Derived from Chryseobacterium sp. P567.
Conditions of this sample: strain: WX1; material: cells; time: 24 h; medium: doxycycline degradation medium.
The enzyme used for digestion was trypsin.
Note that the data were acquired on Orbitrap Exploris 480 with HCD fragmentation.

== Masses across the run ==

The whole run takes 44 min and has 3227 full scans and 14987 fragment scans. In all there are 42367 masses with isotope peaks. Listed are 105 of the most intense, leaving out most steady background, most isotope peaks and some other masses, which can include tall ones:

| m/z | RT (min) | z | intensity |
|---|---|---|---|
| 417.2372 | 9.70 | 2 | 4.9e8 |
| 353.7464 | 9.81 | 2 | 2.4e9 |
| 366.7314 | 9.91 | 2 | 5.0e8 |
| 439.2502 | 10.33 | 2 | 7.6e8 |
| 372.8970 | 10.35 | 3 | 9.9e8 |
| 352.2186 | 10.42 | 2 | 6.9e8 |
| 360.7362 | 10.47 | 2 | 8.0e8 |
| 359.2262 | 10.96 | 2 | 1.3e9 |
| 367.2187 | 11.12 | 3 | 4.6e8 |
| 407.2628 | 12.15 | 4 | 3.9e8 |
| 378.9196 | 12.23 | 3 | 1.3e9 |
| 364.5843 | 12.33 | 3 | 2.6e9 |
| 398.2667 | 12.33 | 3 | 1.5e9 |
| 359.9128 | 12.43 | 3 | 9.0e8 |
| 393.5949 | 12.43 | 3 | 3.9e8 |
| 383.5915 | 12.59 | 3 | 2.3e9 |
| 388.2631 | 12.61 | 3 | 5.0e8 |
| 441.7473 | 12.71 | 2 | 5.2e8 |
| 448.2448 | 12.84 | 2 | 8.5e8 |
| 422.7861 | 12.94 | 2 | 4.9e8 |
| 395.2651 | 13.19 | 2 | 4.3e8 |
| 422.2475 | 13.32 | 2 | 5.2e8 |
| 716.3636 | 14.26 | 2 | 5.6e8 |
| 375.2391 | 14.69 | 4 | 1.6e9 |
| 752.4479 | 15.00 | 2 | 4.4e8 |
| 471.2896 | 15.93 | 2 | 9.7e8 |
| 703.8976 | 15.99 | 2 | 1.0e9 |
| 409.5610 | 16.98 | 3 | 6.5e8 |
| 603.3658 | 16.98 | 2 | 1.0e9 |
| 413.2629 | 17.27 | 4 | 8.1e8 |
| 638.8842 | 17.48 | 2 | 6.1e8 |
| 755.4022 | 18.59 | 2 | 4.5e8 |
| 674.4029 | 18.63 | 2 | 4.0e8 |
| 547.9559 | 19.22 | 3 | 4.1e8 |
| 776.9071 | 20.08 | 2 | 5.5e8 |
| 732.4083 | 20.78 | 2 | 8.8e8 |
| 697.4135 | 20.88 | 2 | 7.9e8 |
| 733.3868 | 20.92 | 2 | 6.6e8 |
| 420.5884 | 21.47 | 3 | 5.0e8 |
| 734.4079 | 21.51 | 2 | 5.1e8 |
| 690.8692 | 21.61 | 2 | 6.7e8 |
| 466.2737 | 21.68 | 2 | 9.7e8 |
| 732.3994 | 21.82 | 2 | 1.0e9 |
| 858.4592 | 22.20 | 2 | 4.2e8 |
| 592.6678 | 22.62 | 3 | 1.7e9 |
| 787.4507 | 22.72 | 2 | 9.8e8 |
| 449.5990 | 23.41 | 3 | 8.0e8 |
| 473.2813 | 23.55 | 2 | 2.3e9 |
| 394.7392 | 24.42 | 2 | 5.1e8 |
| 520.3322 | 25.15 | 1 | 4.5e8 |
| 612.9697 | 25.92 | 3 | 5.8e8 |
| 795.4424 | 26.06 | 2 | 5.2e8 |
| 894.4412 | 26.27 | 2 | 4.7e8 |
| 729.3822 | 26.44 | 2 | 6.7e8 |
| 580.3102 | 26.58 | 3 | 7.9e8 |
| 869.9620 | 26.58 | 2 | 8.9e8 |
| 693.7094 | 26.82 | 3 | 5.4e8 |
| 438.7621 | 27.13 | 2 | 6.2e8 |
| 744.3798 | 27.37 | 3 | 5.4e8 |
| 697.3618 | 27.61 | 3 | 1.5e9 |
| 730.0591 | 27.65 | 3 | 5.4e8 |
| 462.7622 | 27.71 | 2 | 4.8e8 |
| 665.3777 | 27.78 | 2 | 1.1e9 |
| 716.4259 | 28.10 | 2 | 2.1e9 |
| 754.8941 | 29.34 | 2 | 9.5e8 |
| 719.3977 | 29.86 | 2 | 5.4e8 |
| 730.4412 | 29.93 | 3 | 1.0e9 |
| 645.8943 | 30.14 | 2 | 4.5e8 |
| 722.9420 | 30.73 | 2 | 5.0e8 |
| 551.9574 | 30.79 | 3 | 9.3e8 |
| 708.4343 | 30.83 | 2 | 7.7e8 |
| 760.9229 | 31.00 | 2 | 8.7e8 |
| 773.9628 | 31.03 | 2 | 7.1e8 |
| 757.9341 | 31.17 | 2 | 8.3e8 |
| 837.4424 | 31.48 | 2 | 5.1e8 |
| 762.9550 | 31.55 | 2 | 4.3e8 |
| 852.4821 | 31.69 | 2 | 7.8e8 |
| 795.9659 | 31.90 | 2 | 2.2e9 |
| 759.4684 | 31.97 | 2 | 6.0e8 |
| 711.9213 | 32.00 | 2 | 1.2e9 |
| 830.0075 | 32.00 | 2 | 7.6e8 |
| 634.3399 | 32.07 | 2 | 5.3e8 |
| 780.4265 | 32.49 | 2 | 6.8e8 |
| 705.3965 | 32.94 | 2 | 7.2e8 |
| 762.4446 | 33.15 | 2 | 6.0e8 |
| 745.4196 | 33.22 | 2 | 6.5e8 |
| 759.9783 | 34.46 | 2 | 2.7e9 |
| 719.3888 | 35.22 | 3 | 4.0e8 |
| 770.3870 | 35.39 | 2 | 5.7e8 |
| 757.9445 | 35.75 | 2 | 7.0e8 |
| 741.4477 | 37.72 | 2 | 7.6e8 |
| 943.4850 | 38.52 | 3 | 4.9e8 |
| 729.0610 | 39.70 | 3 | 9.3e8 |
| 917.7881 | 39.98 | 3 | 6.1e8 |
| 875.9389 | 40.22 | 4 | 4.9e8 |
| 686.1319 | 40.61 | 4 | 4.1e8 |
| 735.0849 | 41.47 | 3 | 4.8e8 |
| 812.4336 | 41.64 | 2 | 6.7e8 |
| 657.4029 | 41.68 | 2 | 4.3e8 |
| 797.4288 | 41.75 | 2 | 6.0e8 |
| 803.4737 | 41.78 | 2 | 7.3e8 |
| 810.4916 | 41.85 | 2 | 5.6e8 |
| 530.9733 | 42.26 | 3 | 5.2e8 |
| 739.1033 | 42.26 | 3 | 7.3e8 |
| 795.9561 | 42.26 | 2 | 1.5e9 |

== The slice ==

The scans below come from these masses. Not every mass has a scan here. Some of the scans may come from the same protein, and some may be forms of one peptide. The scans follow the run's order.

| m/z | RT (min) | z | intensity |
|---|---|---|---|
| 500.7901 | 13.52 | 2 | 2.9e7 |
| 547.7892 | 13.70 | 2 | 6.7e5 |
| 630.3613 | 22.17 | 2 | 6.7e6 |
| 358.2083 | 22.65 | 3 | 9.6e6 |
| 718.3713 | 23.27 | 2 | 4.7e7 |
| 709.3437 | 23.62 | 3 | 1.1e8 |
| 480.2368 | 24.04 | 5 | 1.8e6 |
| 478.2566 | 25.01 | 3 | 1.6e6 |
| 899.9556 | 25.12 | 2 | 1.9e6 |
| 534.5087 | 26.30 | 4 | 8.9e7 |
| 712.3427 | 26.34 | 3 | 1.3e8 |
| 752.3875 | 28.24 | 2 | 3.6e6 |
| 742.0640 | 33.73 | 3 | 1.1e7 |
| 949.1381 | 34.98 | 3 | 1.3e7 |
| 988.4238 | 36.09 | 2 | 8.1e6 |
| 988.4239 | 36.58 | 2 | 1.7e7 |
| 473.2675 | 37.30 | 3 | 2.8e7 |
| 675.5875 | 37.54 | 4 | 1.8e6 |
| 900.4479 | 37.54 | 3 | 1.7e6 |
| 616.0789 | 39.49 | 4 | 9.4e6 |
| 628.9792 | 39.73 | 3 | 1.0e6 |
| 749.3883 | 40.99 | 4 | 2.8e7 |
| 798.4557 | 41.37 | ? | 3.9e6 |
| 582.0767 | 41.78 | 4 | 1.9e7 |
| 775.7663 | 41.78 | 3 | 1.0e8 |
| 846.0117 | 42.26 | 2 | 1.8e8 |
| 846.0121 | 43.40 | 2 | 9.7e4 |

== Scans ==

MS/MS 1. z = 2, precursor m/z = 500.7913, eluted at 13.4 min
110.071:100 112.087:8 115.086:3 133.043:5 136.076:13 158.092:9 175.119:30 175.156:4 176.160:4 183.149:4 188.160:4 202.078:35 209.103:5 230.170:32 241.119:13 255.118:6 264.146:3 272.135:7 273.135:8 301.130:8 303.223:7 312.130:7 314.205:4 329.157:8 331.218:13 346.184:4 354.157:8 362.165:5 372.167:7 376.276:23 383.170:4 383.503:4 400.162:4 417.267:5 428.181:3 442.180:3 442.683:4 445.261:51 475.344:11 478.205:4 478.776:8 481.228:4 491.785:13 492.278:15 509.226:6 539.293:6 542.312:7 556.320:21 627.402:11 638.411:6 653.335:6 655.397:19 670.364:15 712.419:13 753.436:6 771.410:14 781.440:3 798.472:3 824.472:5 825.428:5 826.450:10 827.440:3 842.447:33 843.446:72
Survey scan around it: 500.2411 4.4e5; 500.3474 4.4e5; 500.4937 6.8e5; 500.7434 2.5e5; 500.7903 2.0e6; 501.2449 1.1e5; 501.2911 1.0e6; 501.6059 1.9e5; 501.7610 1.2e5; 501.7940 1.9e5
What each peak is: 175.119 [y1] | 346.184 [y3] | 556.320 [y5] | 670.364 [y6] | 331.218 [b1] | 445.261 [b2] | 542.312 [b3] | 655.397 [b4] | 712.419 [b5] | 158.092 [y1-NH3] | 272.135 [y2-NH3] | 329.157 [y3-NH3] | 539.293 [y5-NH3] | 653.335 [y6-NH3] | 303.223 [a1] | 417.267 [a2] | 627.402 [a4] | 491.785 [prec-H2O++] | 492.278 [prec-NH3++] | 112.087 [imm. R-NH3] | 230.170 [whole tag]
ID: [TMT6plex]-TNPIGNR [high]

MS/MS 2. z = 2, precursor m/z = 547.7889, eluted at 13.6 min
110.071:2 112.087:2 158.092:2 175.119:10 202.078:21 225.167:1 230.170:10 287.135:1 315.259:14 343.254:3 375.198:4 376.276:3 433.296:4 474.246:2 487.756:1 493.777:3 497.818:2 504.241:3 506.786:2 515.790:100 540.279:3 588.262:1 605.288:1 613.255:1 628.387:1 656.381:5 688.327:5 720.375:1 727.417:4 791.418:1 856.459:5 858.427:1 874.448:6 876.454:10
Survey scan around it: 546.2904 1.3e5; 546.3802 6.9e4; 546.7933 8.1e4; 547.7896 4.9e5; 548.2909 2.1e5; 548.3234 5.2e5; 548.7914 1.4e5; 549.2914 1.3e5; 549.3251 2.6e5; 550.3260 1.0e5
What each peak is: 175.119 [y1] | 375.198 [y3] | 504.241 [y4] | 605.288 [y5] | 343.254 [b1] | 720.375 [b4] | 791.418 [b5] | 158.092 [y1-NH3] | 287.135 [y2-NH3] | 588.262 [y5-NH3] | 688.327 [y6-CH4SO] | 656.381 [b4-CH4SO] | 727.417 [b5-CH4SO] | 856.459 [b6-CH4SO] | 315.259 [a1] | 515.790 [prec-CH4SO++] | 112.087 [imm. R-NH3] | 230.170 [whole tag]
ID: [TMT6plex]-IM[Oxidation]TEAER [fairly high]

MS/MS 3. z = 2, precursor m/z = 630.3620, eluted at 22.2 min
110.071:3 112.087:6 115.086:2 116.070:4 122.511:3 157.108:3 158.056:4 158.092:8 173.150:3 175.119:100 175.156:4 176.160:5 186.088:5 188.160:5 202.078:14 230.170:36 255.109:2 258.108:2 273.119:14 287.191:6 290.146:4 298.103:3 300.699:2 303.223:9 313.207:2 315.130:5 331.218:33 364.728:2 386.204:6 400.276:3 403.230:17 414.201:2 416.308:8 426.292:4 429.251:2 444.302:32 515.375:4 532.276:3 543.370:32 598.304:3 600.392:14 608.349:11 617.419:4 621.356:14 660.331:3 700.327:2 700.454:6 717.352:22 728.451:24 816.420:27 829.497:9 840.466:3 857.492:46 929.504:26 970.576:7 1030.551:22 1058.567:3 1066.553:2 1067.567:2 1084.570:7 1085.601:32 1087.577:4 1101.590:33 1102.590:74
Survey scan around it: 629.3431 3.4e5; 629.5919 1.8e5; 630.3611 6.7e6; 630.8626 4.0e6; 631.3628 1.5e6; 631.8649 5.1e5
What each peak is: 175.119 [y1] | 290.146 [y2] | 403.230 [y3] | 532.276 [y4] | 660.331 [y5] | 717.352 [y6] | 816.420 [y7] | 929.504 [y8] | 331.218 [b1] | 444.302 [b2] | 543.370 [b3] | 600.392 [b4] | 728.451 [b5] | 857.492 [b6] | 970.576 [b7] | 1085.601 [b8] | 157.108 [y1-H2O] | 158.092 [y1-NH3] | 273.119 [y2-NH3] | 386.204 [y3-NH3] | 700.327 [y6-NH3] | 426.292 [b2-H2O] | 840.466 [b6-NH3] | 303.223 [a1] | 416.308 [a2] | 515.375 [a3] | 700.454 [a5] | 829.497 [a6] | 621.356 [prec-H2O++] | 186.088 [int. GQ] | 258.108 [int. QE] | 315.130 [int. GQE] | 414.201 [int. VGQE] | 112.087 [imm. R-NH3] | 230.170 [whole tag]
ID: [TMT6plex]-TIVGQEIDR [high]

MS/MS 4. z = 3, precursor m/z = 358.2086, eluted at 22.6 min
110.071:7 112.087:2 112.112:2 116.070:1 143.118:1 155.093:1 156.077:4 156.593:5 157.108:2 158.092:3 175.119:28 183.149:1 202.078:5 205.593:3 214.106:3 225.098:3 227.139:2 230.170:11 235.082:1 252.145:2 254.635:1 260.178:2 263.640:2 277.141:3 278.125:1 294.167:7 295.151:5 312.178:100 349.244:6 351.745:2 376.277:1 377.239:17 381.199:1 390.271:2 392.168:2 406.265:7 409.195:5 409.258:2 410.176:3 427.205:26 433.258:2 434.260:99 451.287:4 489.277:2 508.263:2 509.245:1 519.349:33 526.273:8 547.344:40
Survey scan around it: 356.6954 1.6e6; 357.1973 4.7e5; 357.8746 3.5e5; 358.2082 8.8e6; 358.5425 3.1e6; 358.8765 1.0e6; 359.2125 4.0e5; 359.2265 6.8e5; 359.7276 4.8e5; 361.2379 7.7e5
What each peak is: 175.119 [y1] | 312.178 [y2] | 156.593 [y2++] | 427.205 [y3] | 214.106 [y3++] | 526.273 [y4] | 263.640 [y4++] | 377.239 [b1] | 434.260 [b2] | 547.344 [b3] | 157.108 [y1-H2O] | 158.092 [y1-NH3] | 294.167 [y2-H2O] | 295.151 [y2-NH3] | 409.195 [y3-H2O] | 410.176 [y3-NH3] | 205.593 [y3-NH3++] | 508.263 [y4-H2O] | 509.245 [y4-NH3] | 349.244 [a1] | 406.265 [a2] | 519.349 [a3] | 110.071 [imm. H] | 112.087 [imm. R-NH3] | 230.170 [whole tag]
ID: [TMT6plex]-FGIVN[Deamidated]HR [high]

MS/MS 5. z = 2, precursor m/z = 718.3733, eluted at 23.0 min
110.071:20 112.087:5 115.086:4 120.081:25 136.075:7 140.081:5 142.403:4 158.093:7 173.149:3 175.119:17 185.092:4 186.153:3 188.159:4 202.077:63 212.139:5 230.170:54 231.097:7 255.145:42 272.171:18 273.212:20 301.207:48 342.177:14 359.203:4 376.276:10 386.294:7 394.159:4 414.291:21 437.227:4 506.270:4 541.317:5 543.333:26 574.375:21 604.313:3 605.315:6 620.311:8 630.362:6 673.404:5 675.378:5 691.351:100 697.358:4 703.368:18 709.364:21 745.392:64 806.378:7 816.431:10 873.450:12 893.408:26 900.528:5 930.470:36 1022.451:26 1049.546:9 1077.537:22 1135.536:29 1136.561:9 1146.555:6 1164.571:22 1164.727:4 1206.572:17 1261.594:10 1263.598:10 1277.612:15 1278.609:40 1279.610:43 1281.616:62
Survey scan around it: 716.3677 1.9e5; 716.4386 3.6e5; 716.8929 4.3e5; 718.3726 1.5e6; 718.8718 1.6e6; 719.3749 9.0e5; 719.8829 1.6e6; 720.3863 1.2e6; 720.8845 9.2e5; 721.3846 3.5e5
What each peak is: 175.119 [y1] | 272.171 [y2] | 359.203 [y3] | 506.270 [y4] | 620.311 [y6] | 691.351 [y7] | 806.378 [y8] | 893.408 [y9] | 1022.451 [y10] | 1135.536 [y11] | 301.207 [b1] | 414.291 [b2] | 543.333 [b3] | 630.362 [b4] | 745.392 [b5] | 816.431 [b6] | 873.450 [b7] | 930.470 [b8] | 1077.537 [b9] | 1164.571 [b10] | 158.093 [y1-NH3] | 255.145 [y2-NH3] | 342.177 [y3-NH3] | 1146.555 [b10-H2O] | 273.212 [a1] | 386.294 [a2] | 1049.546 [a9] | 709.364 [prec-H2O++] | 185.092 [int. SP] | 112.087 [imm. R-NH3] | 120.081 [imm. F] | 230.170 [whole tag]
ID: [TMT6plex]-AIESDAGGFSPR [high]

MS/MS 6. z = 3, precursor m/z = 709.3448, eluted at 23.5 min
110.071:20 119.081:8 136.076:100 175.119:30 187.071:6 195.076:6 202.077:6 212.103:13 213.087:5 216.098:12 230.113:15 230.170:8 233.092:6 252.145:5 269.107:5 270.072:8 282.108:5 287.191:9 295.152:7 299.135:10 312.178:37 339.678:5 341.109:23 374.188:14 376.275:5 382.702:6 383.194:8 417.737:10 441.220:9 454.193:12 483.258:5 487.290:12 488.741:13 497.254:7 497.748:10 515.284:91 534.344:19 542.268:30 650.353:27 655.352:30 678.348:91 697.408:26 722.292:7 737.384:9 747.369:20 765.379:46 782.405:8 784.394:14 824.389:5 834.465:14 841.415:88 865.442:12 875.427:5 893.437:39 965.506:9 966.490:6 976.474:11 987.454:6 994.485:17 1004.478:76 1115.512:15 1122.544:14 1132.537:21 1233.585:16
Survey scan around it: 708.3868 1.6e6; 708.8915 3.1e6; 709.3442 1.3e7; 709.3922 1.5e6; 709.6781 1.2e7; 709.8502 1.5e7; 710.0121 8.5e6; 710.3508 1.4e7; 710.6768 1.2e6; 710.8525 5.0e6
What each peak is: 175.119 [y1] | 312.178 [y2] | 441.220 [y3] | 542.268 [y4] | 655.352 [y5] | 784.394 [y6] | 841.415 [y7] | 1004.478 [y8] | 1132.537 [y9] | 1233.585 [y10] | 287.191 [b1] | 765.379 [b5] | 893.437 [b6] | 994.485 [b7] | 1122.544 [b8] | 295.152 [y2-NH3] | 824.389 [y7-NH3] | 987.454 [y8-NH3] | 1115.512 [y9-NH3] | 747.369 [b5-H2O] | 875.427 [b6-H2O] | 737.384 [a5] | 865.442 [a6] | 966.490 [a7] | 187.071 [int. GE] | 212.103 [int. QT-H2O] | 230.113 [int. QT] | 110.071 [imm. H] | 136.076 [imm. Y] | 230.170 [whole tag]
ID: [TMT6plex]-GPM[Oxidation]YAQTQYGEITEHR [high]

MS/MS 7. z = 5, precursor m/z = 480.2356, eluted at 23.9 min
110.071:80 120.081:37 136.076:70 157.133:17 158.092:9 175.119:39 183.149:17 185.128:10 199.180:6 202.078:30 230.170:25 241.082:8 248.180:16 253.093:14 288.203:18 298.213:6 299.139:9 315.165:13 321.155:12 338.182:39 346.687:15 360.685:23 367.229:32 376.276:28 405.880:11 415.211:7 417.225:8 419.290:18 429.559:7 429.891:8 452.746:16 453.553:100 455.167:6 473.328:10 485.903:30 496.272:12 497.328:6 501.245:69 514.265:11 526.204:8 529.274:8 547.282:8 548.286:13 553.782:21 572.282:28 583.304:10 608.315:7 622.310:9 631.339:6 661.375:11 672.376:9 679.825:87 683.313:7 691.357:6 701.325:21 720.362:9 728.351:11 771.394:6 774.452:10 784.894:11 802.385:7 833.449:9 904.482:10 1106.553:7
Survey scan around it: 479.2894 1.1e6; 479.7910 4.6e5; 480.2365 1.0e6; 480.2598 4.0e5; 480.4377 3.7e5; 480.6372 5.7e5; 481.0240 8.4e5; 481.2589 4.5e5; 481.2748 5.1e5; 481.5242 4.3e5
What each peak is: 175.119 [y1] | 338.182 [y2] | 501.245 [y3] | 572.282 [y4] | 701.325 [y5] | 367.229 [b1] | 496.272 [b2] | 583.304 [b3] | 720.362 [b4] | 360.685 [b4++] | 833.449 [b5] | 417.225 [b5++] | 904.482 [b6] | 452.746 [b6++] | 1106.553 [b7] | 553.782 [b7++] | 622.310 [b8++] | 415.211 [b8+++] | 679.825 [b9++] | 453.553 [b9+++] | 728.351 [b10++] | 485.903 [b10+++] | 784.894 [b11++] | 158.092 [y1-NH3] | 321.155 [y2-NH3] | 683.313 [y5-H2O] | 157.133 [int. LA-CO] | 185.128 [int. LA] | 253.093 [int. HD] | 455.167 [int. W[Oxidation]HD] | 526.204 [int. AW[Oxidation]HD] | 110.071 [imm. H] | 136.076 [imm. Y] | 230.170 [whole tag]
ID: [TMT6plex]-HESHLAW[Oxidation]HDPLQEAYYR [fairly high]

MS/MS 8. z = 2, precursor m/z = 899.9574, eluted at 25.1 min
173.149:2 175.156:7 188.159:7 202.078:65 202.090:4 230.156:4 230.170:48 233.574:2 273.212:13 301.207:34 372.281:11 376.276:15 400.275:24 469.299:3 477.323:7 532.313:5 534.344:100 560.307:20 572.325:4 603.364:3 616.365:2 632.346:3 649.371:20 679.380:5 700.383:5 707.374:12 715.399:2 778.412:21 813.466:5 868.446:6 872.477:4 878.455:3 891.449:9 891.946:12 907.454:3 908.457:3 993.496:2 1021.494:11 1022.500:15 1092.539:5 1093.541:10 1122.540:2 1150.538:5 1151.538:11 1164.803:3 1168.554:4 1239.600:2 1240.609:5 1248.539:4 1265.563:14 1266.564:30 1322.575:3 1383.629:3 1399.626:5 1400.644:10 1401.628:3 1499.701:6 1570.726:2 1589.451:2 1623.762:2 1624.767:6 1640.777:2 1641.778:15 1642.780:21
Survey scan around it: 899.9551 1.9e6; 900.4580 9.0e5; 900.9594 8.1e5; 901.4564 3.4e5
What each peak is: 376.276 [y1] | 477.323 [y2] | 534.344 [y3] | 649.371 [y4] | 907.454 [y6] | 1092.539 [y8] | 1239.600 [y9] | 1399.626 [y10] | 301.207 [b1] | 400.275 [b2] | 560.307 [b3] | 707.374 [b4] | 778.412 [b5] | 1021.494 [b7] | 1150.538 [b8] | 1265.563 [b9] | 1322.575 [b10] | 632.346 [y4-NH3] | 1248.539 [b9-NH3] | 273.212 [a1] | 372.281 [a2] | 532.313 [a3] | 679.380 [a4] | 993.496 [a7] | 1122.540 [a8] | 891.449 [prec-NH3++] | 230.170 [whole tag] | 891.946 [prec-NH3++ isotope] | 908.457 [y6 isotope]
ID: [TMT6plex]-AVC[Carbamidomethyl]FANEEN[Deamidated]GTK[TMT6plex] [high]

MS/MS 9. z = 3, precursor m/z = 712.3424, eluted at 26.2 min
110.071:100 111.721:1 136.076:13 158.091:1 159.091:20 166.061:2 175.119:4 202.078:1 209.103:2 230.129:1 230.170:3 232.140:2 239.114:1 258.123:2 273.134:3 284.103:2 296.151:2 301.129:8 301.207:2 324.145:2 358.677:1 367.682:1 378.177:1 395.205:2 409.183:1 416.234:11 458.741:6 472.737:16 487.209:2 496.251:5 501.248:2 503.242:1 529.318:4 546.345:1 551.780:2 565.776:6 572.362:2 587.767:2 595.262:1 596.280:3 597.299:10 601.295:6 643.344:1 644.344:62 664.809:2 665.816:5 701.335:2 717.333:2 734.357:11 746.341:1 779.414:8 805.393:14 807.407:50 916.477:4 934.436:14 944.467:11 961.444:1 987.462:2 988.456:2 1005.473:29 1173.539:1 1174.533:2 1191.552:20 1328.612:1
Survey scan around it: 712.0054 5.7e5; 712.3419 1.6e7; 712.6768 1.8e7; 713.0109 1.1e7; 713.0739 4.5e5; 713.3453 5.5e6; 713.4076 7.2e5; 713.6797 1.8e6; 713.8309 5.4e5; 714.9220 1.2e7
What each peak is: 175.119 [y1] | 232.140 [y2] | 395.205 [y3] | 496.251 [y4] | 597.299 [y5] | 734.357 [y6] | 367.682 [y6++] | 805.393 [y7] | 934.436 [y8] | 1005.473 [y9] | 503.242 [y9++] | 1191.552 [y10] | 596.280 [y10++] | 1328.612 [y11] | 664.809 [y11++] | 746.341 [y12++] | 301.207 [b1] | 416.234 [b2] | 529.318 [b3] | 644.344 [b4] | 807.407 [b5] | 944.467 [b6] | 472.737 [b6++] | 565.776 [b7++] | 601.295 [b8++] | 665.816 [b9++] | 701.335 [b10++] | 158.091 [y1-NH3] | 378.177 [y3-NH3] | 717.333 [y6-NH3] | 358.677 [y6-H2O++] | 987.462 [y9-H2O] | 988.456 [y9-NH3] | 1173.539 [y10-H2O] | 1174.533 [y10-NH3] | 587.767 [y10-NH3++] | 779.414 [a5] | 916.477 [a6] | 209.103 [int. AH] | 230.129 [int. WA-CO] | 239.114 [int. HT] | 258.123 [int. WA] | 273.134 [int. YH-CO] | 296.151 [int. HW-CO] | 301.129 [int. YH] | 324.145 [int. HW] | 409.183 [int. AEAH] | 487.209 [int. YHW] | 110.071 [imm. H] | 136.076 [imm. Y] | 159.091 [imm. W] | 230.170 [whole tag]
ID: [TMT6plex]-ADIDYHWAEAHTTYGR [high]

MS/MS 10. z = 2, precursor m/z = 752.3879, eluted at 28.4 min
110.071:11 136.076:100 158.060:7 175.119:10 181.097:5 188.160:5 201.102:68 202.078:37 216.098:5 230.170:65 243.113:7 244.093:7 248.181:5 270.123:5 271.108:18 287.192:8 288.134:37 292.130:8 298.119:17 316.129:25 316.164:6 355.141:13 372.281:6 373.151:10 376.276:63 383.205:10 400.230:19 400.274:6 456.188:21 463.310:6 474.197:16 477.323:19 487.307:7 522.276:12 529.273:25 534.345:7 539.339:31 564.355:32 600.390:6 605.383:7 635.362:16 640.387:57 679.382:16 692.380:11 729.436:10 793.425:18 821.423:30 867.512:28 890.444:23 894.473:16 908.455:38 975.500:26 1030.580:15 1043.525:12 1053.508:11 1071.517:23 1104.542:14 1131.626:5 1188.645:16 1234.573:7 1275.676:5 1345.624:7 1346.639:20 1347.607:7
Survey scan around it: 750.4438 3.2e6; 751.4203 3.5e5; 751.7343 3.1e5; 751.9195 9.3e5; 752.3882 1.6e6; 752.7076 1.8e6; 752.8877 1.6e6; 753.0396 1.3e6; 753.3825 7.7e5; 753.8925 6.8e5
What each peak is: 175.119 [y1] | 400.230 [y3] | 529.273 [y4] | 287.192 [b1] | 400.274 [b2] | 487.307 [b3] | 600.390 [b4] | 729.436 [b5] | 975.500 [b7] | 1104.542 [b8] | 383.205 [y3-NH3] | 372.281 [a2] | 230.170 [whole tag]
ID: [TMT6plex]-GISLEMDEPQR [fairly high]

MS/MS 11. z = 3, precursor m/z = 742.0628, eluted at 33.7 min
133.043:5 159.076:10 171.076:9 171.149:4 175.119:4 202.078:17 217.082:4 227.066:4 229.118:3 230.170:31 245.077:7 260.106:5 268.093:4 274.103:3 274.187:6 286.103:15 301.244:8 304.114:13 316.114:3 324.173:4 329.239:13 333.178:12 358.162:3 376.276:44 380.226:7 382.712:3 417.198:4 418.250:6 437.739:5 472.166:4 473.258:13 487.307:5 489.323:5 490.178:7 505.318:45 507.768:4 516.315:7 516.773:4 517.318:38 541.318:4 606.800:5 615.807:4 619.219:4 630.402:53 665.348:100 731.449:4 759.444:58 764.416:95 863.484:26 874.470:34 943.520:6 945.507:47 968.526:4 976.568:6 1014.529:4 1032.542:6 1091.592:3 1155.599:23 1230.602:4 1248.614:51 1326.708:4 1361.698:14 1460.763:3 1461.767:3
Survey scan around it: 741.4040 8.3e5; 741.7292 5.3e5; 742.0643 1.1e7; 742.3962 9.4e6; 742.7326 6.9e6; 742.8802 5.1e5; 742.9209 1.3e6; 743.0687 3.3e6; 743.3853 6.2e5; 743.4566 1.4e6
What each peak is: 376.276 [y1] | 505.318 [y2] | 665.348 [y3] | 333.178 [y3++] | 764.416 [y4] | 382.712 [y4++] | 863.484 [y5] | 976.568 [y6] | 1091.592 [y7] | 418.250 [b2] | 517.318 [b3] | 630.402 [b4] | 759.444 [b5] | 874.470 [b6] | 945.507 [b7] | 1032.542 [b8] | 1248.614 [b10] | 1361.698 [b11] | 1460.763 [b12] | 487.307 [y2-H2O] | 324.173 [y3-H2O++] | 1014.529 [b8-H2O] | 1230.602 [b10-H2O] | 489.323 [a3] | 731.449 [a5] | 159.076 [int. AS] | 217.082 [int. TD] | 227.066 [int. EN[Deamidated]-H2O] | 229.118 [int. DL] | 245.077 [int. EN[Deamidated]] | 260.106 [int. VC[Carbamidomethyl]] | 274.103 [int. N[Deamidated]AS] | 286.103 [int. STD-H2O] | 304.114 [int. STD] | 316.114 [int. EN[Deamidated]A] | 358.162 [int. LEN[Deamidated]] | 417.198 [int. STDL] | 133.043 [imm. C(cam)] | 230.170 [whole tag] | 1461.767 [b12 isotope]
ID: [TMT6plex]-TSVLEN[Deamidated]ASTDLVVC[Carbamidomethyl]EK[TMT6plex] [high]

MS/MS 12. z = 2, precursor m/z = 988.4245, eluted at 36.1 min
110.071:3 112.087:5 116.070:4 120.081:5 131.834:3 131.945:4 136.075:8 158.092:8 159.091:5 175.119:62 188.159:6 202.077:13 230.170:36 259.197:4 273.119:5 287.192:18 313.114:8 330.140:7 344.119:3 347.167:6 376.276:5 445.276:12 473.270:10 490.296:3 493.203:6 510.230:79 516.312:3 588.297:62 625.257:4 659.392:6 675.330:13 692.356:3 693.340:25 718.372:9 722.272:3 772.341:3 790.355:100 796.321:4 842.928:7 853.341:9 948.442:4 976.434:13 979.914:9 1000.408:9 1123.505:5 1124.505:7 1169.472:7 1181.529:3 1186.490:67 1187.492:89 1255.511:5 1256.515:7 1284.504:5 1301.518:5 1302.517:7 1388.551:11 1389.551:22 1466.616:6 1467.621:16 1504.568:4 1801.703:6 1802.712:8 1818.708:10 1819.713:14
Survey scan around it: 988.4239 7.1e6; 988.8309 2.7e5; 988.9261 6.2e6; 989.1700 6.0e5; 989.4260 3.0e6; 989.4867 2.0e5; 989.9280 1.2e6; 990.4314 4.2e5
What each peak is: 175.119 [y1] | 347.167 [y3] | 510.230 [y4] | 625.257 [y5] | 796.321 [y7] | 853.341 [y8] | 1000.408 [y9] | 1186.490 [y10] | 1301.518 [y11] | 1388.551 [y12] | 287.192 [b1] | 473.270 [b2] | 588.297 [b3] | 675.330 [b4] | 790.355 [b5] | 976.434 [b6] | 1123.505 [b7] | 1466.616 [b11] | 158.092 [y1-NH3] | 273.119 [y2-NH3] | 330.140 [y3-NH3] | 493.203 [y4-NH3] | 722.272 [y6-NH3] | 1169.472 [y10-NH3] | 772.341 [b5-H2O] | 259.197 [a1] | 445.276 [a2] | 948.442 [a6] | 979.914 [prec-NH3++] | 344.119 [int. GGND] | 112.087 [imm. R-NH3] | 120.081 [imm. F] | 136.075 [imm. Y] | 159.091 [imm. W] | 230.170 [whole tag] | 1124.505 [b7 isotope] | 1187.492 [y10 isotope] | 1302.517 [y11 isotope]
ID: [TMT6plex]-GWDSN[Deamidated]WFGGNDYGDR [high]

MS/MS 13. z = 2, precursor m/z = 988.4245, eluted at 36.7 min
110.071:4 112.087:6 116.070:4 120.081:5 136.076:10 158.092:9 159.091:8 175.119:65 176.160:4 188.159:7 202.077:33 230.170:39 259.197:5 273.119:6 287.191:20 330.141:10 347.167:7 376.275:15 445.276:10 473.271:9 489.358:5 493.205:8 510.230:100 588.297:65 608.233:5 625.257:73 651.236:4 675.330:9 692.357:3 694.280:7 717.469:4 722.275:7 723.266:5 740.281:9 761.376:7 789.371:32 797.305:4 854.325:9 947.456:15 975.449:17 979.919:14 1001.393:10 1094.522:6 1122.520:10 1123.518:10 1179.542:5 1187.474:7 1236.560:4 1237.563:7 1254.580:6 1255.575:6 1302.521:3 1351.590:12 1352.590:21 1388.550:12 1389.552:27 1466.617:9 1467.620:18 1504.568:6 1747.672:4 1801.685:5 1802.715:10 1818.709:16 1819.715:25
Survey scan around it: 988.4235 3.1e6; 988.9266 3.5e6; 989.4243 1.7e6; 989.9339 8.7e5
Same precursor as scan 12. A modification may sit on another residue here, which would move the fragments between the two sites. Shared peaks include that scan's b3, b4, b11, y1, y3, y4, y5 and y12.
What each peak is: 175.119 [y1] | 347.167 [y3] | 510.230 [y4] | 625.257 [y5] | 740.281 [y6] | 797.305 [y7] | 854.325 [y8] | 1001.393 [y9] | 1187.474 [y10] | 1388.550 [y12] | 287.191 [b1] | 473.271 [b2] | 588.297 [b3] | 675.330 [b4] | 789.371 [b5] | 975.449 [b6] | 1122.520 [b7] | 1179.542 [b8] | 1236.560 [b9] | 1351.590 [b10] | 1466.617 [b11] | 158.092 [y1-NH3] | 273.119 [y2-NH3] | 330.141 [y3-NH3] | 493.205 [y4-NH3] | 608.233 [y5-NH3] | 722.275 [y6-H2O] | 259.197 [a1] | 445.276 [a2] | 761.376 [a5] | 947.456 [a6] | 1094.522 [a7] | 979.919 [prec-NH3++] | 112.087 [imm. R-NH3] | 120.081 [imm. F] | 136.076 [imm. Y] | 159.091 [imm. W] | 230.170 [whole tag] | 1123.518 [b7 isotope]
ID: [TMT6plex]-GWDSNWFGGN[Deamidated]DYGDR [high]

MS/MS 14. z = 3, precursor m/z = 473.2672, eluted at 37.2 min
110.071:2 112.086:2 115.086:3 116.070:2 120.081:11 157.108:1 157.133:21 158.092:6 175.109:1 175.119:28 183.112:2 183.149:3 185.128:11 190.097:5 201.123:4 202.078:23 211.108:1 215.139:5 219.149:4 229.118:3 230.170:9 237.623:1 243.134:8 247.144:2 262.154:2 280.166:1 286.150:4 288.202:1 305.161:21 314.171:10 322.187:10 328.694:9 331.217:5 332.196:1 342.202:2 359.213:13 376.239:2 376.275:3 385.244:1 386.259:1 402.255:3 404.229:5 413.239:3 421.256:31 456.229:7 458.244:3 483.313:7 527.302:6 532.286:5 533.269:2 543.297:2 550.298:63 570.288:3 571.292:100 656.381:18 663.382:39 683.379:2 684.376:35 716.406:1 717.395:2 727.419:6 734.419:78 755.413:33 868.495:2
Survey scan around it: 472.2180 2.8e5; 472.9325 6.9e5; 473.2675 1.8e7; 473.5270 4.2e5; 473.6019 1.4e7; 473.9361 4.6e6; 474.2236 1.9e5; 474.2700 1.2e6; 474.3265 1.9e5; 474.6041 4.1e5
What each peak is: 175.119 [y1] | 322.187 [y2] | 421.256 [y3] | 550.298 [y4] | 663.382 [y5] | 332.196 [y5++] | 734.419 [y6] | 359.213 [b1] | 571.292 [b3] | 684.376 [b4] | 755.413 [b5] | 868.495 [b6] | 157.108 [y1-H2O] | 158.092 [y1-NH3] | 305.161 [y2-NH3] | 404.229 [y3-NH3] | 532.286 [y4-H2O] | 533.269 [y4-NH3] | 716.406 [y6-H2O] | 717.395 [y6-NH3] | 456.229 [b2-H2O] | 331.217 [a1] | 543.297 [a3] | 656.381 [a4] | 727.419 [a5] | 157.133 [int. IA-CO] | 185.128 [int. IA] | 201.123 [int. EV-CO] | 211.108 [int. EV-H2O] | 215.139 [int. IE-CO] | 219.149 [int. VF-CO] | 229.118 [int. EV] | 243.134 [int. IE] | 247.144 [int. VF] | 314.171 [int. AIE] | 342.202 [int. IEV] | 413.239 [int. AIEV] | 112.086 [imm. R-NH3] | 120.081 [imm. F] | 230.170 [whole tag]
ID: [TMT6plex]-EDPIAIEVFR [high]

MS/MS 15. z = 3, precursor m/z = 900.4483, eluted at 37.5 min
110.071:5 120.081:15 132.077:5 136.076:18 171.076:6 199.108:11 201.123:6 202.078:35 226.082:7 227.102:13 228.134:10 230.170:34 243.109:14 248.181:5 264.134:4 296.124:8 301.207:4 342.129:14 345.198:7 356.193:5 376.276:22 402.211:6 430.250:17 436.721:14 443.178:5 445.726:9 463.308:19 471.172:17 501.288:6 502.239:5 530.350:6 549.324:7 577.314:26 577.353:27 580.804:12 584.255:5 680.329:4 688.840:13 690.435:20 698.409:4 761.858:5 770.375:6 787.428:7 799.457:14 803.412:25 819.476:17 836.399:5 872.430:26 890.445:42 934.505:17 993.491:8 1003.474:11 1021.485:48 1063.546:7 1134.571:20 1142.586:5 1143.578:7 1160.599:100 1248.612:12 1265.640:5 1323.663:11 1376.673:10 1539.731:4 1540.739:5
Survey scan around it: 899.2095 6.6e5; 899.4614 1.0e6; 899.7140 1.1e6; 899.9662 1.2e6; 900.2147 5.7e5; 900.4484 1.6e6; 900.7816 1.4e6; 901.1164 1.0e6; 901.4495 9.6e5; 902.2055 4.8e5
What each peak is: 376.276 [y1] | 463.308 [y2] | 577.353 [y3] | 690.435 [y4] | 819.476 [y5] | 934.505 [y6] | 1063.546 [y7] | 1160.599 [y8] | 580.804 [y8++] | 1323.663 [y9] | 301.207 [b1] | 430.250 [b2] | 577.314 [b3] | 803.412 [b5] | 890.445 [b6] | 1021.485 [b7] | 1134.571 [b8] | 1248.612 [b9] | 1376.673 [b10] | 1539.731 [b11] | 1142.586 [y8-H2O] | 1143.578 [y8-NH3] | 872.430 [b6-H2O] | 1003.474 [b7-H2O] | 549.324 [a3] | 993.491 [a7] | 199.108 [int. PE-CO] | 227.102 [int. PE] | 228.134 [int. LN] | 243.109 [int. NQ] | 342.129 [int. PED] | 356.193 [int. LNQ] | 471.172 [int. PEDE] | 584.255 [int. PEDEI] | 120.081 [imm. F] | 136.076 [imm. Y] | 230.170 [whole tag] | 1540.739 [b11 isotope]
ID: [TMT6plex]-AEFPESMLNQYPEDEINSK[TMT6plex] [high]

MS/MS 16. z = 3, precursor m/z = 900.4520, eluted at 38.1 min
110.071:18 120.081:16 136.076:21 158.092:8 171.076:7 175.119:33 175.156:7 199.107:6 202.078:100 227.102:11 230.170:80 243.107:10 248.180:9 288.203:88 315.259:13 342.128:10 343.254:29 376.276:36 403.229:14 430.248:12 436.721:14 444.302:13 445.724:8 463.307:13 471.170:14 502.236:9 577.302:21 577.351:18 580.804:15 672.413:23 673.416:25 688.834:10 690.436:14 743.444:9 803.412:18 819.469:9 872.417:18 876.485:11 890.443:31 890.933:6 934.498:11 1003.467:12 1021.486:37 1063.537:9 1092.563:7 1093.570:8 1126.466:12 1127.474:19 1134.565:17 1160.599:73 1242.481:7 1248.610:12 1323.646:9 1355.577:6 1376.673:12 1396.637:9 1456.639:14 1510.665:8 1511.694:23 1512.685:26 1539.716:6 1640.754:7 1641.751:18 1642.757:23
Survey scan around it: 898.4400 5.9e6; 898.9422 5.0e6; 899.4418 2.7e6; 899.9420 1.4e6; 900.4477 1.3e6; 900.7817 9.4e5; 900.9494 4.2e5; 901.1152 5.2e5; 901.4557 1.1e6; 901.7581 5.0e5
Same precursor as scan 15. Shared peaks include that scan's y3, y4, y5, y6, y7, y8, y8++ and y9.
What each peak is: 376.276 [y1] | 463.307 [y2] | 577.351 [y3] | 690.436 [y4] | 819.469 [y5] | 934.498 [y6] | 1063.537 [y7] | 1160.599 [y8] | 580.804 [y8++] | 1323.646 [y9] | 430.248 [b2] | 803.412 [b5] | 890.443 [b6] | 1021.486 [b7] | 1134.565 [b8] | 1248.610 [b9] | 1376.673 [b10] | 1539.716 [b11] | 672.413 [y4-H2O] | 673.416 [y4-NH3] | 1003.467 [b7-H2O] | 342.128 [int. PED] | 471.170 [int. PEDE] | 120.081 [imm. F] | 136.076 [imm. Y] | 230.170 [whole tag]
ID: [TMT6plex]-AEFPESMLNQYPEDEINSK[TMT6plex] [fairly high]

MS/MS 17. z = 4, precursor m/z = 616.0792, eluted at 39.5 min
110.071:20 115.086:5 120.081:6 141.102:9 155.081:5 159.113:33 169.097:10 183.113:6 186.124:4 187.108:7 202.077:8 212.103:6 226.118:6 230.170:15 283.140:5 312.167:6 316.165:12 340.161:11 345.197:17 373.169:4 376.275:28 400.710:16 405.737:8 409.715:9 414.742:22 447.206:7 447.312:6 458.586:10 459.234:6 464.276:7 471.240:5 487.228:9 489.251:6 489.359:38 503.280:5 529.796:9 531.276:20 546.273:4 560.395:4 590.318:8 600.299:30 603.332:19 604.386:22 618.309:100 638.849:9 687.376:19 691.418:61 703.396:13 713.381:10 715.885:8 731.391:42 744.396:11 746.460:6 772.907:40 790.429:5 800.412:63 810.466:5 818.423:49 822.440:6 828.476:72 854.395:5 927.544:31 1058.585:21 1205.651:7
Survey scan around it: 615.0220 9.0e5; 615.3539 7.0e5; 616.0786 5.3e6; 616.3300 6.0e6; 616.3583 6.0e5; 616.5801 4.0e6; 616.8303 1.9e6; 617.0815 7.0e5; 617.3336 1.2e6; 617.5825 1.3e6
What each peak is: 376.275 [y1] | 489.359 [y2] | 604.386 [y3] | 691.418 [y4] | 828.476 [y5] | 414.742 [y5++] | 927.544 [y6] | 464.276 [y6++] | 1058.585 [y7] | 529.796 [y7++] | 1205.651 [y8] | 603.332 [y8++] | 638.849 [y9++] | 687.376 [y10++] | 458.586 [y10+++] | 715.885 [y11++] | 744.396 [y12++] | 772.907 [y13++] | 822.440 [y14++] | 345.197 [b1] | 531.276 [b2] | 618.309 [b3] | 731.391 [b4] | 818.423 [b5] | 810.466 [y5-H2O] | 405.737 [y5-H2O++] | 600.299 [b3-H2O] | 713.381 [b4-H2O] | 800.412 [b5-H2O] | 503.280 [a2] | 590.318 [a3] | 703.396 [a4] | 790.429 [a5] | 141.102 [int. PA-CO] | 155.081 [int. GP] | 159.113 [int. SV-CO] | 169.097 [int. PA] | 187.108 [int. SV] | 212.103 [int. GGP] | 226.118 [int. GPA] | 283.140 [int. GGPA] | 316.165 [int. PAF] | 447.206 [int. PAFM] | 546.273 [int. PAFMV] | 110.071 [imm. H] | 120.081 [imm. F] | 230.170 [whole tag]
ID: [TMT6plex]-DWSISVGGGPAFMVHSDLK[TMT6plex] [high]

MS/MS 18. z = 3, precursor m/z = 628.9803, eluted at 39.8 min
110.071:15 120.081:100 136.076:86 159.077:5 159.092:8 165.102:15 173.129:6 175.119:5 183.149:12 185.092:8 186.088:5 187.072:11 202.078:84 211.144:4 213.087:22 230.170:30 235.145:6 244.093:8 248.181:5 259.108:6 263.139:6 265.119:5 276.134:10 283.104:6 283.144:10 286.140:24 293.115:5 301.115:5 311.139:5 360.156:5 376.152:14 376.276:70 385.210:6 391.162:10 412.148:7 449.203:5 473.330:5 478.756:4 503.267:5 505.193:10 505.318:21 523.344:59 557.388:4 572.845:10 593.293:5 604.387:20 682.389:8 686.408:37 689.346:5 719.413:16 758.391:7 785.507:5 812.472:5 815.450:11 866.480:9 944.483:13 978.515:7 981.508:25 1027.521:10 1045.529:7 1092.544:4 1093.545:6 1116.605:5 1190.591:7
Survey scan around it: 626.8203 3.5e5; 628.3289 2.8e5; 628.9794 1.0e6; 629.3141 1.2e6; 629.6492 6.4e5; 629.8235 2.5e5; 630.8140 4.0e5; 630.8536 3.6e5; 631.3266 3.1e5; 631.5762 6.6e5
What each peak is: 376.276 [y1] | 523.344 [y2] | 686.408 [y3] | 815.450 [y4] | 978.515 [y5] | 1093.545 [y6] | 1190.591 [y7] | 187.072 [b2] | 286.140 [b3] | 385.210 [b4] | 159.077 [a2] | 185.092 [int. PD-CO] | 213.087 [int. PD] | 235.145 [int. VY-CO] | 263.139 [int. VY] | 265.119 [int. YE-CO] | 283.144 [int. YF-CO] | 293.115 [int. YE] | 311.139 [int. YF] | 360.156 [int. FPD] | 376.152 [int. PDY] | 505.193 [int. PDYE] | 120.081 [imm. F] | 136.076 [imm. Y] | 230.170 [whole tag]
ID: ADVVYFPDYEYFK[TMT6plex] [high]

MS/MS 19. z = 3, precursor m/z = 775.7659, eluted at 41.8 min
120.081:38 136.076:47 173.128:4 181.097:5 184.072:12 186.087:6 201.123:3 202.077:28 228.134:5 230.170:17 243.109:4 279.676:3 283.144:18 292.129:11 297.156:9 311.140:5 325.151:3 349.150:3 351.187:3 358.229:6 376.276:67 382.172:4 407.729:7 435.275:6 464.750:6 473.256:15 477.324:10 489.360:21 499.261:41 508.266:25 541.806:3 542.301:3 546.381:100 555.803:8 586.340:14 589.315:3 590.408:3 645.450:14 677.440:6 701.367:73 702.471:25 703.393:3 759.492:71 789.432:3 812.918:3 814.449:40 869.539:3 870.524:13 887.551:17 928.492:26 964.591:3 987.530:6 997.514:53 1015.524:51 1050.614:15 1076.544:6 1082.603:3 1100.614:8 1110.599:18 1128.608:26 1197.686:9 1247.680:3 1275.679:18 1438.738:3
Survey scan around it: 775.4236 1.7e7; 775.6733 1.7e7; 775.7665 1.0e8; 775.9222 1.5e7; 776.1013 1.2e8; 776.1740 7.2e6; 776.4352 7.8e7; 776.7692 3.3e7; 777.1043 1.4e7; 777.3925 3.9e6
What each peak is: 376.276 [y1] | 489.360 [y2] | 546.381 [y3] | 645.450 [y4] | 702.471 [y5] | 759.492 [y6] | 887.551 [y7] | 1050.614 [y8] | 1197.686 [y9] | 358.229 [b1] | 473.256 [b2] | 586.340 [b3] | 701.367 [b4] | 814.449 [b5] | 928.492 [b6] | 1015.524 [b7] | 1128.608 [b8] | 1275.679 [b9] | 1438.738 [b10] | 870.524 [y7-NH3] | 997.514 [b7-H2O] | 1110.599 [b8-H2O] | 987.530 [a7] | 1100.614 [a8] | 1247.680 [a9] | 173.128 [int. SI-CO] | 186.087 [int. QG] | 201.123 [int. SI] | 228.134 [int. IN] | 243.109 [int. QGG] | 283.144 [int. FY-CO] | 292.129 [int. YQ] | 311.140 [int. FY] | 349.150 [int. YQG] | 120.081 [imm. F] | 136.076 [imm. Y] | 230.170 [whole tag]
ID: [TMT6plex]-QDIDINSIFYQGGVGIK[TMT6plex] [high]

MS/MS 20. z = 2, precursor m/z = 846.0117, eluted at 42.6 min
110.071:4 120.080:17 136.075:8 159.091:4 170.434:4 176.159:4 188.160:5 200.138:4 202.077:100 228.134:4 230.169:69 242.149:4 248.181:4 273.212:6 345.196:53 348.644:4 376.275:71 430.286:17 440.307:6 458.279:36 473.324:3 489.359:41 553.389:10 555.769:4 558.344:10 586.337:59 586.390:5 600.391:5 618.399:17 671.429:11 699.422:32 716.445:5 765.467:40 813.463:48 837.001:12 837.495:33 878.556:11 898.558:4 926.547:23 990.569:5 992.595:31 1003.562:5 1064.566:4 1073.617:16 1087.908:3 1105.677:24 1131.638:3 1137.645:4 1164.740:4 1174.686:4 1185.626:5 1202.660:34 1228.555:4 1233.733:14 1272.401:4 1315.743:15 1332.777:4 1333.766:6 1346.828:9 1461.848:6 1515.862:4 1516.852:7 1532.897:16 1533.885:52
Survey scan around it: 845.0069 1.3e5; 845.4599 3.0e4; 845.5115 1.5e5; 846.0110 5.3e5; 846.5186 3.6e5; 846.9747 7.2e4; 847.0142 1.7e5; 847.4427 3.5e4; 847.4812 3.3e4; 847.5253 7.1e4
What each peak is: 376.275 [y1] | 489.359 [y2] | 618.399 [y3] | 765.467 [y4] | 878.556 [y5] | 992.595 [y6] | 1105.677 [y7] | 1233.733 [y8] | 1346.828 [y9] | 345.196 [b1] | 458.279 [b2] | 586.337 [b3] | 699.422 [b4] | 813.463 [b5] | 926.547 [b6] | 1073.617 [b7] | 1202.660 [b8] | 1315.743 [b9] | 600.391 [y3-H2O] | 1185.626 [b8-NH3] | 430.286 [a2] | 558.344 [a3] | 671.429 [a4] | 898.558 [a6] | 837.001 [prec-H2O++] | 837.495 [prec-NH3++] | 200.138 [int. IN-CO] | 228.134 [int. IN] | 242.149 [int. IQ] | 120.080 [imm. F] | 230.169 [whole tag]
ID: [TMT6plex]-DIQINIFEIK[TMT6plex] [high]

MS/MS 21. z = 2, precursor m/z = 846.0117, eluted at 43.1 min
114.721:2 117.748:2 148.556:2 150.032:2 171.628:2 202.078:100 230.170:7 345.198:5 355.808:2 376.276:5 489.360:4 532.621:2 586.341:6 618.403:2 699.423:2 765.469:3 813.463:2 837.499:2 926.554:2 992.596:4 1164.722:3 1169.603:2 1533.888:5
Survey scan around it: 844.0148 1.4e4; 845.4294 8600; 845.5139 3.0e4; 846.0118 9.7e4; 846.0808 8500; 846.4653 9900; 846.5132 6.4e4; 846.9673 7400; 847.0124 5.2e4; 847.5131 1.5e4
Same precursor as scan 20. The peaks in common include that scan's b4, b5, b6, y1, y2, y3, y4 and y6.
What each peak is: 376.276 [y1] | 489.360 [y2] | 618.403 [y3] | 765.469 [y4] | 992.596 [y6] | 345.198 [b1] | 586.341 [b3] | 699.423 [b4] | 813.463 [b5] | 926.554 [b6] | 837.499 [prec-NH3++] | 230.170 [whole tag]
ID: [TMT6plex]-DIQINIFEIK[TMT6plex] [high]

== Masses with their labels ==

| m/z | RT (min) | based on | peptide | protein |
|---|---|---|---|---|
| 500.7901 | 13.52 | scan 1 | [TMT6plex]-TNPIGNR | rpsC |
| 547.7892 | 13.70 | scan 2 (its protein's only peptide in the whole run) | [TMT6plex]-IM[Oxidation]TEAER | ggt (rests on one peptide) |
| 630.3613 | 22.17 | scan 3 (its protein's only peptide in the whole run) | [TMT6plex]-TIVGQEIDR | NUDIX hydrolase (A0AAD0YY39) (rests on one peptide) |
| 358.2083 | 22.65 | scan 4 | [TMT6plex]-FGIVN[Deamidated]HR | ROK family protein (A0AAD0YXT2) |
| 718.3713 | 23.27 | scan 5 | [TMT6plex]-AIESDAGGFSPR | Carboxypeptidase Q (A0A411DT83) |
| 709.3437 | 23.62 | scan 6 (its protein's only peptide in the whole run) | [TMT6plex]-GPM[Oxidation]YAQTQYGEITEHR | SRPBCC domain-containing protein (A0A411DRB8) (rests on one peptide) |
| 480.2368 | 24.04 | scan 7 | [TMT6plex]-HESHLAW[Oxidation]HDPLQEAYYR | OmpA family protein (A0A411DK75) |
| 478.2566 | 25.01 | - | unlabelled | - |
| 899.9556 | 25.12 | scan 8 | [TMT6plex]-AVC[Carbamidomethyl]FANEEN[Deamidated]GTK[TMT6plex] | Carboxypeptidase Q (A0A411DT83) |
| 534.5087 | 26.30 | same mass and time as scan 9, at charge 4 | [TMT6plex]-ADIDYHWAEAHTTYGR | rpsC |
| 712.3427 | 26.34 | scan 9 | [TMT6plex]-ADIDYHWAEAHTTYGR | rpsC |
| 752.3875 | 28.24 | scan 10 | [TMT6plex]-GISLEMDEPQR | Carboxypeptidase Q (A0A411DT83) |
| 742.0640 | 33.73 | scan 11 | [TMT6plex]-TSVLEN[Deamidated]ASTDLVVC[Carbamidomethyl]EK[TMT6plex] | OmpA family protein (A0A411DK75) |
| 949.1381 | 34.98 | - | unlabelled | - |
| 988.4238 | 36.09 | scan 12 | [TMT6plex]-GWDSN[Deamidated]WFGGNDYGDR | rpsC |
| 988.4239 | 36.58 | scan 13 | [TMT6plex]-GWDSNWFGGN[Deamidated]DYGDR | rpsC |
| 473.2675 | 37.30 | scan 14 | [TMT6plex]-EDPIAIEVFR | ROK family protein (A0AAD0YXT2) |
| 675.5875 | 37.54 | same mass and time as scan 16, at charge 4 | [TMT6plex]-AEFPESMLNQYPEDEINSK[TMT6plex] | a variant or close relative of ROK family protein (A0AAD0YXT2) |
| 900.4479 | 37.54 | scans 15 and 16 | [TMT6plex]-AEFPESMLNQYPEDEINSK[TMT6plex] | a variant or close relative of ROK family protein (A0AAD0YXT2) |
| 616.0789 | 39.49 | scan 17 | [TMT6plex]-DWSISVGGGPAFMVHSDLK[TMT6plex] | OmpA family protein (A0A411DK75) |
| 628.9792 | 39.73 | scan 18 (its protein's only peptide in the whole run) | ADVVYFPDYEYFK[TMT6plex] | Amidohydrolase (A0AAD1DU10) (rests on one peptide) |
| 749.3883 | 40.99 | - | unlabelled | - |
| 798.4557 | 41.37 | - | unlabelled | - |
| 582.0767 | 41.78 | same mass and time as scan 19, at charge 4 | [TMT6plex]-QDIDINSIFYQGGVGIK[TMT6plex] | OmpA family protein (A0A411DK75) |
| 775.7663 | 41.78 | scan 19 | [TMT6plex]-QDIDINSIFYQGGVGIK[TMT6plex] | OmpA family protein (A0A411DK75) |
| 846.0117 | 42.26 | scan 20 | [TMT6plex]-DIQINIFEIK[TMT6plex] | rpsC |
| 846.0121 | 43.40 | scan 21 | [TMT6plex]-DIQINIFEIK[TMT6plex] | rpsC |

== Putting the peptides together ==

- Scans 1, 9, 12, 13, 20 and 21: 4 peptides of Small ribosomal subunit protein uS3 (rpsC, A0A1Z3W7F5, Chryseobacterium indologenes). These scans cover residues 5-11, 17-31, 97-106 and 179-194 of its 249 residues.
- Scans 4, 14, 15 and 16: 3 peptides of ROK family protein (EG352_14400, A0AAD0YXT2, Chryseobacterium indologenes) or of its close relatives.
- Scans 5, 8 and 10: 3 peptides of Carboxypeptidase Q (EU348_21255, A0A411DT83, Chryseobacterium indologenes). These scans cover residues 316-327 and 346-368 of its 452 residues.
- Scans 7, 11, 17 and 19: 4 peptides of OmpA family protein (EU348_05915, A0A411DK75, Chryseobacterium indologenes). These scans cover residues 54-72, 195-211 and 279-311 of its 371 residues.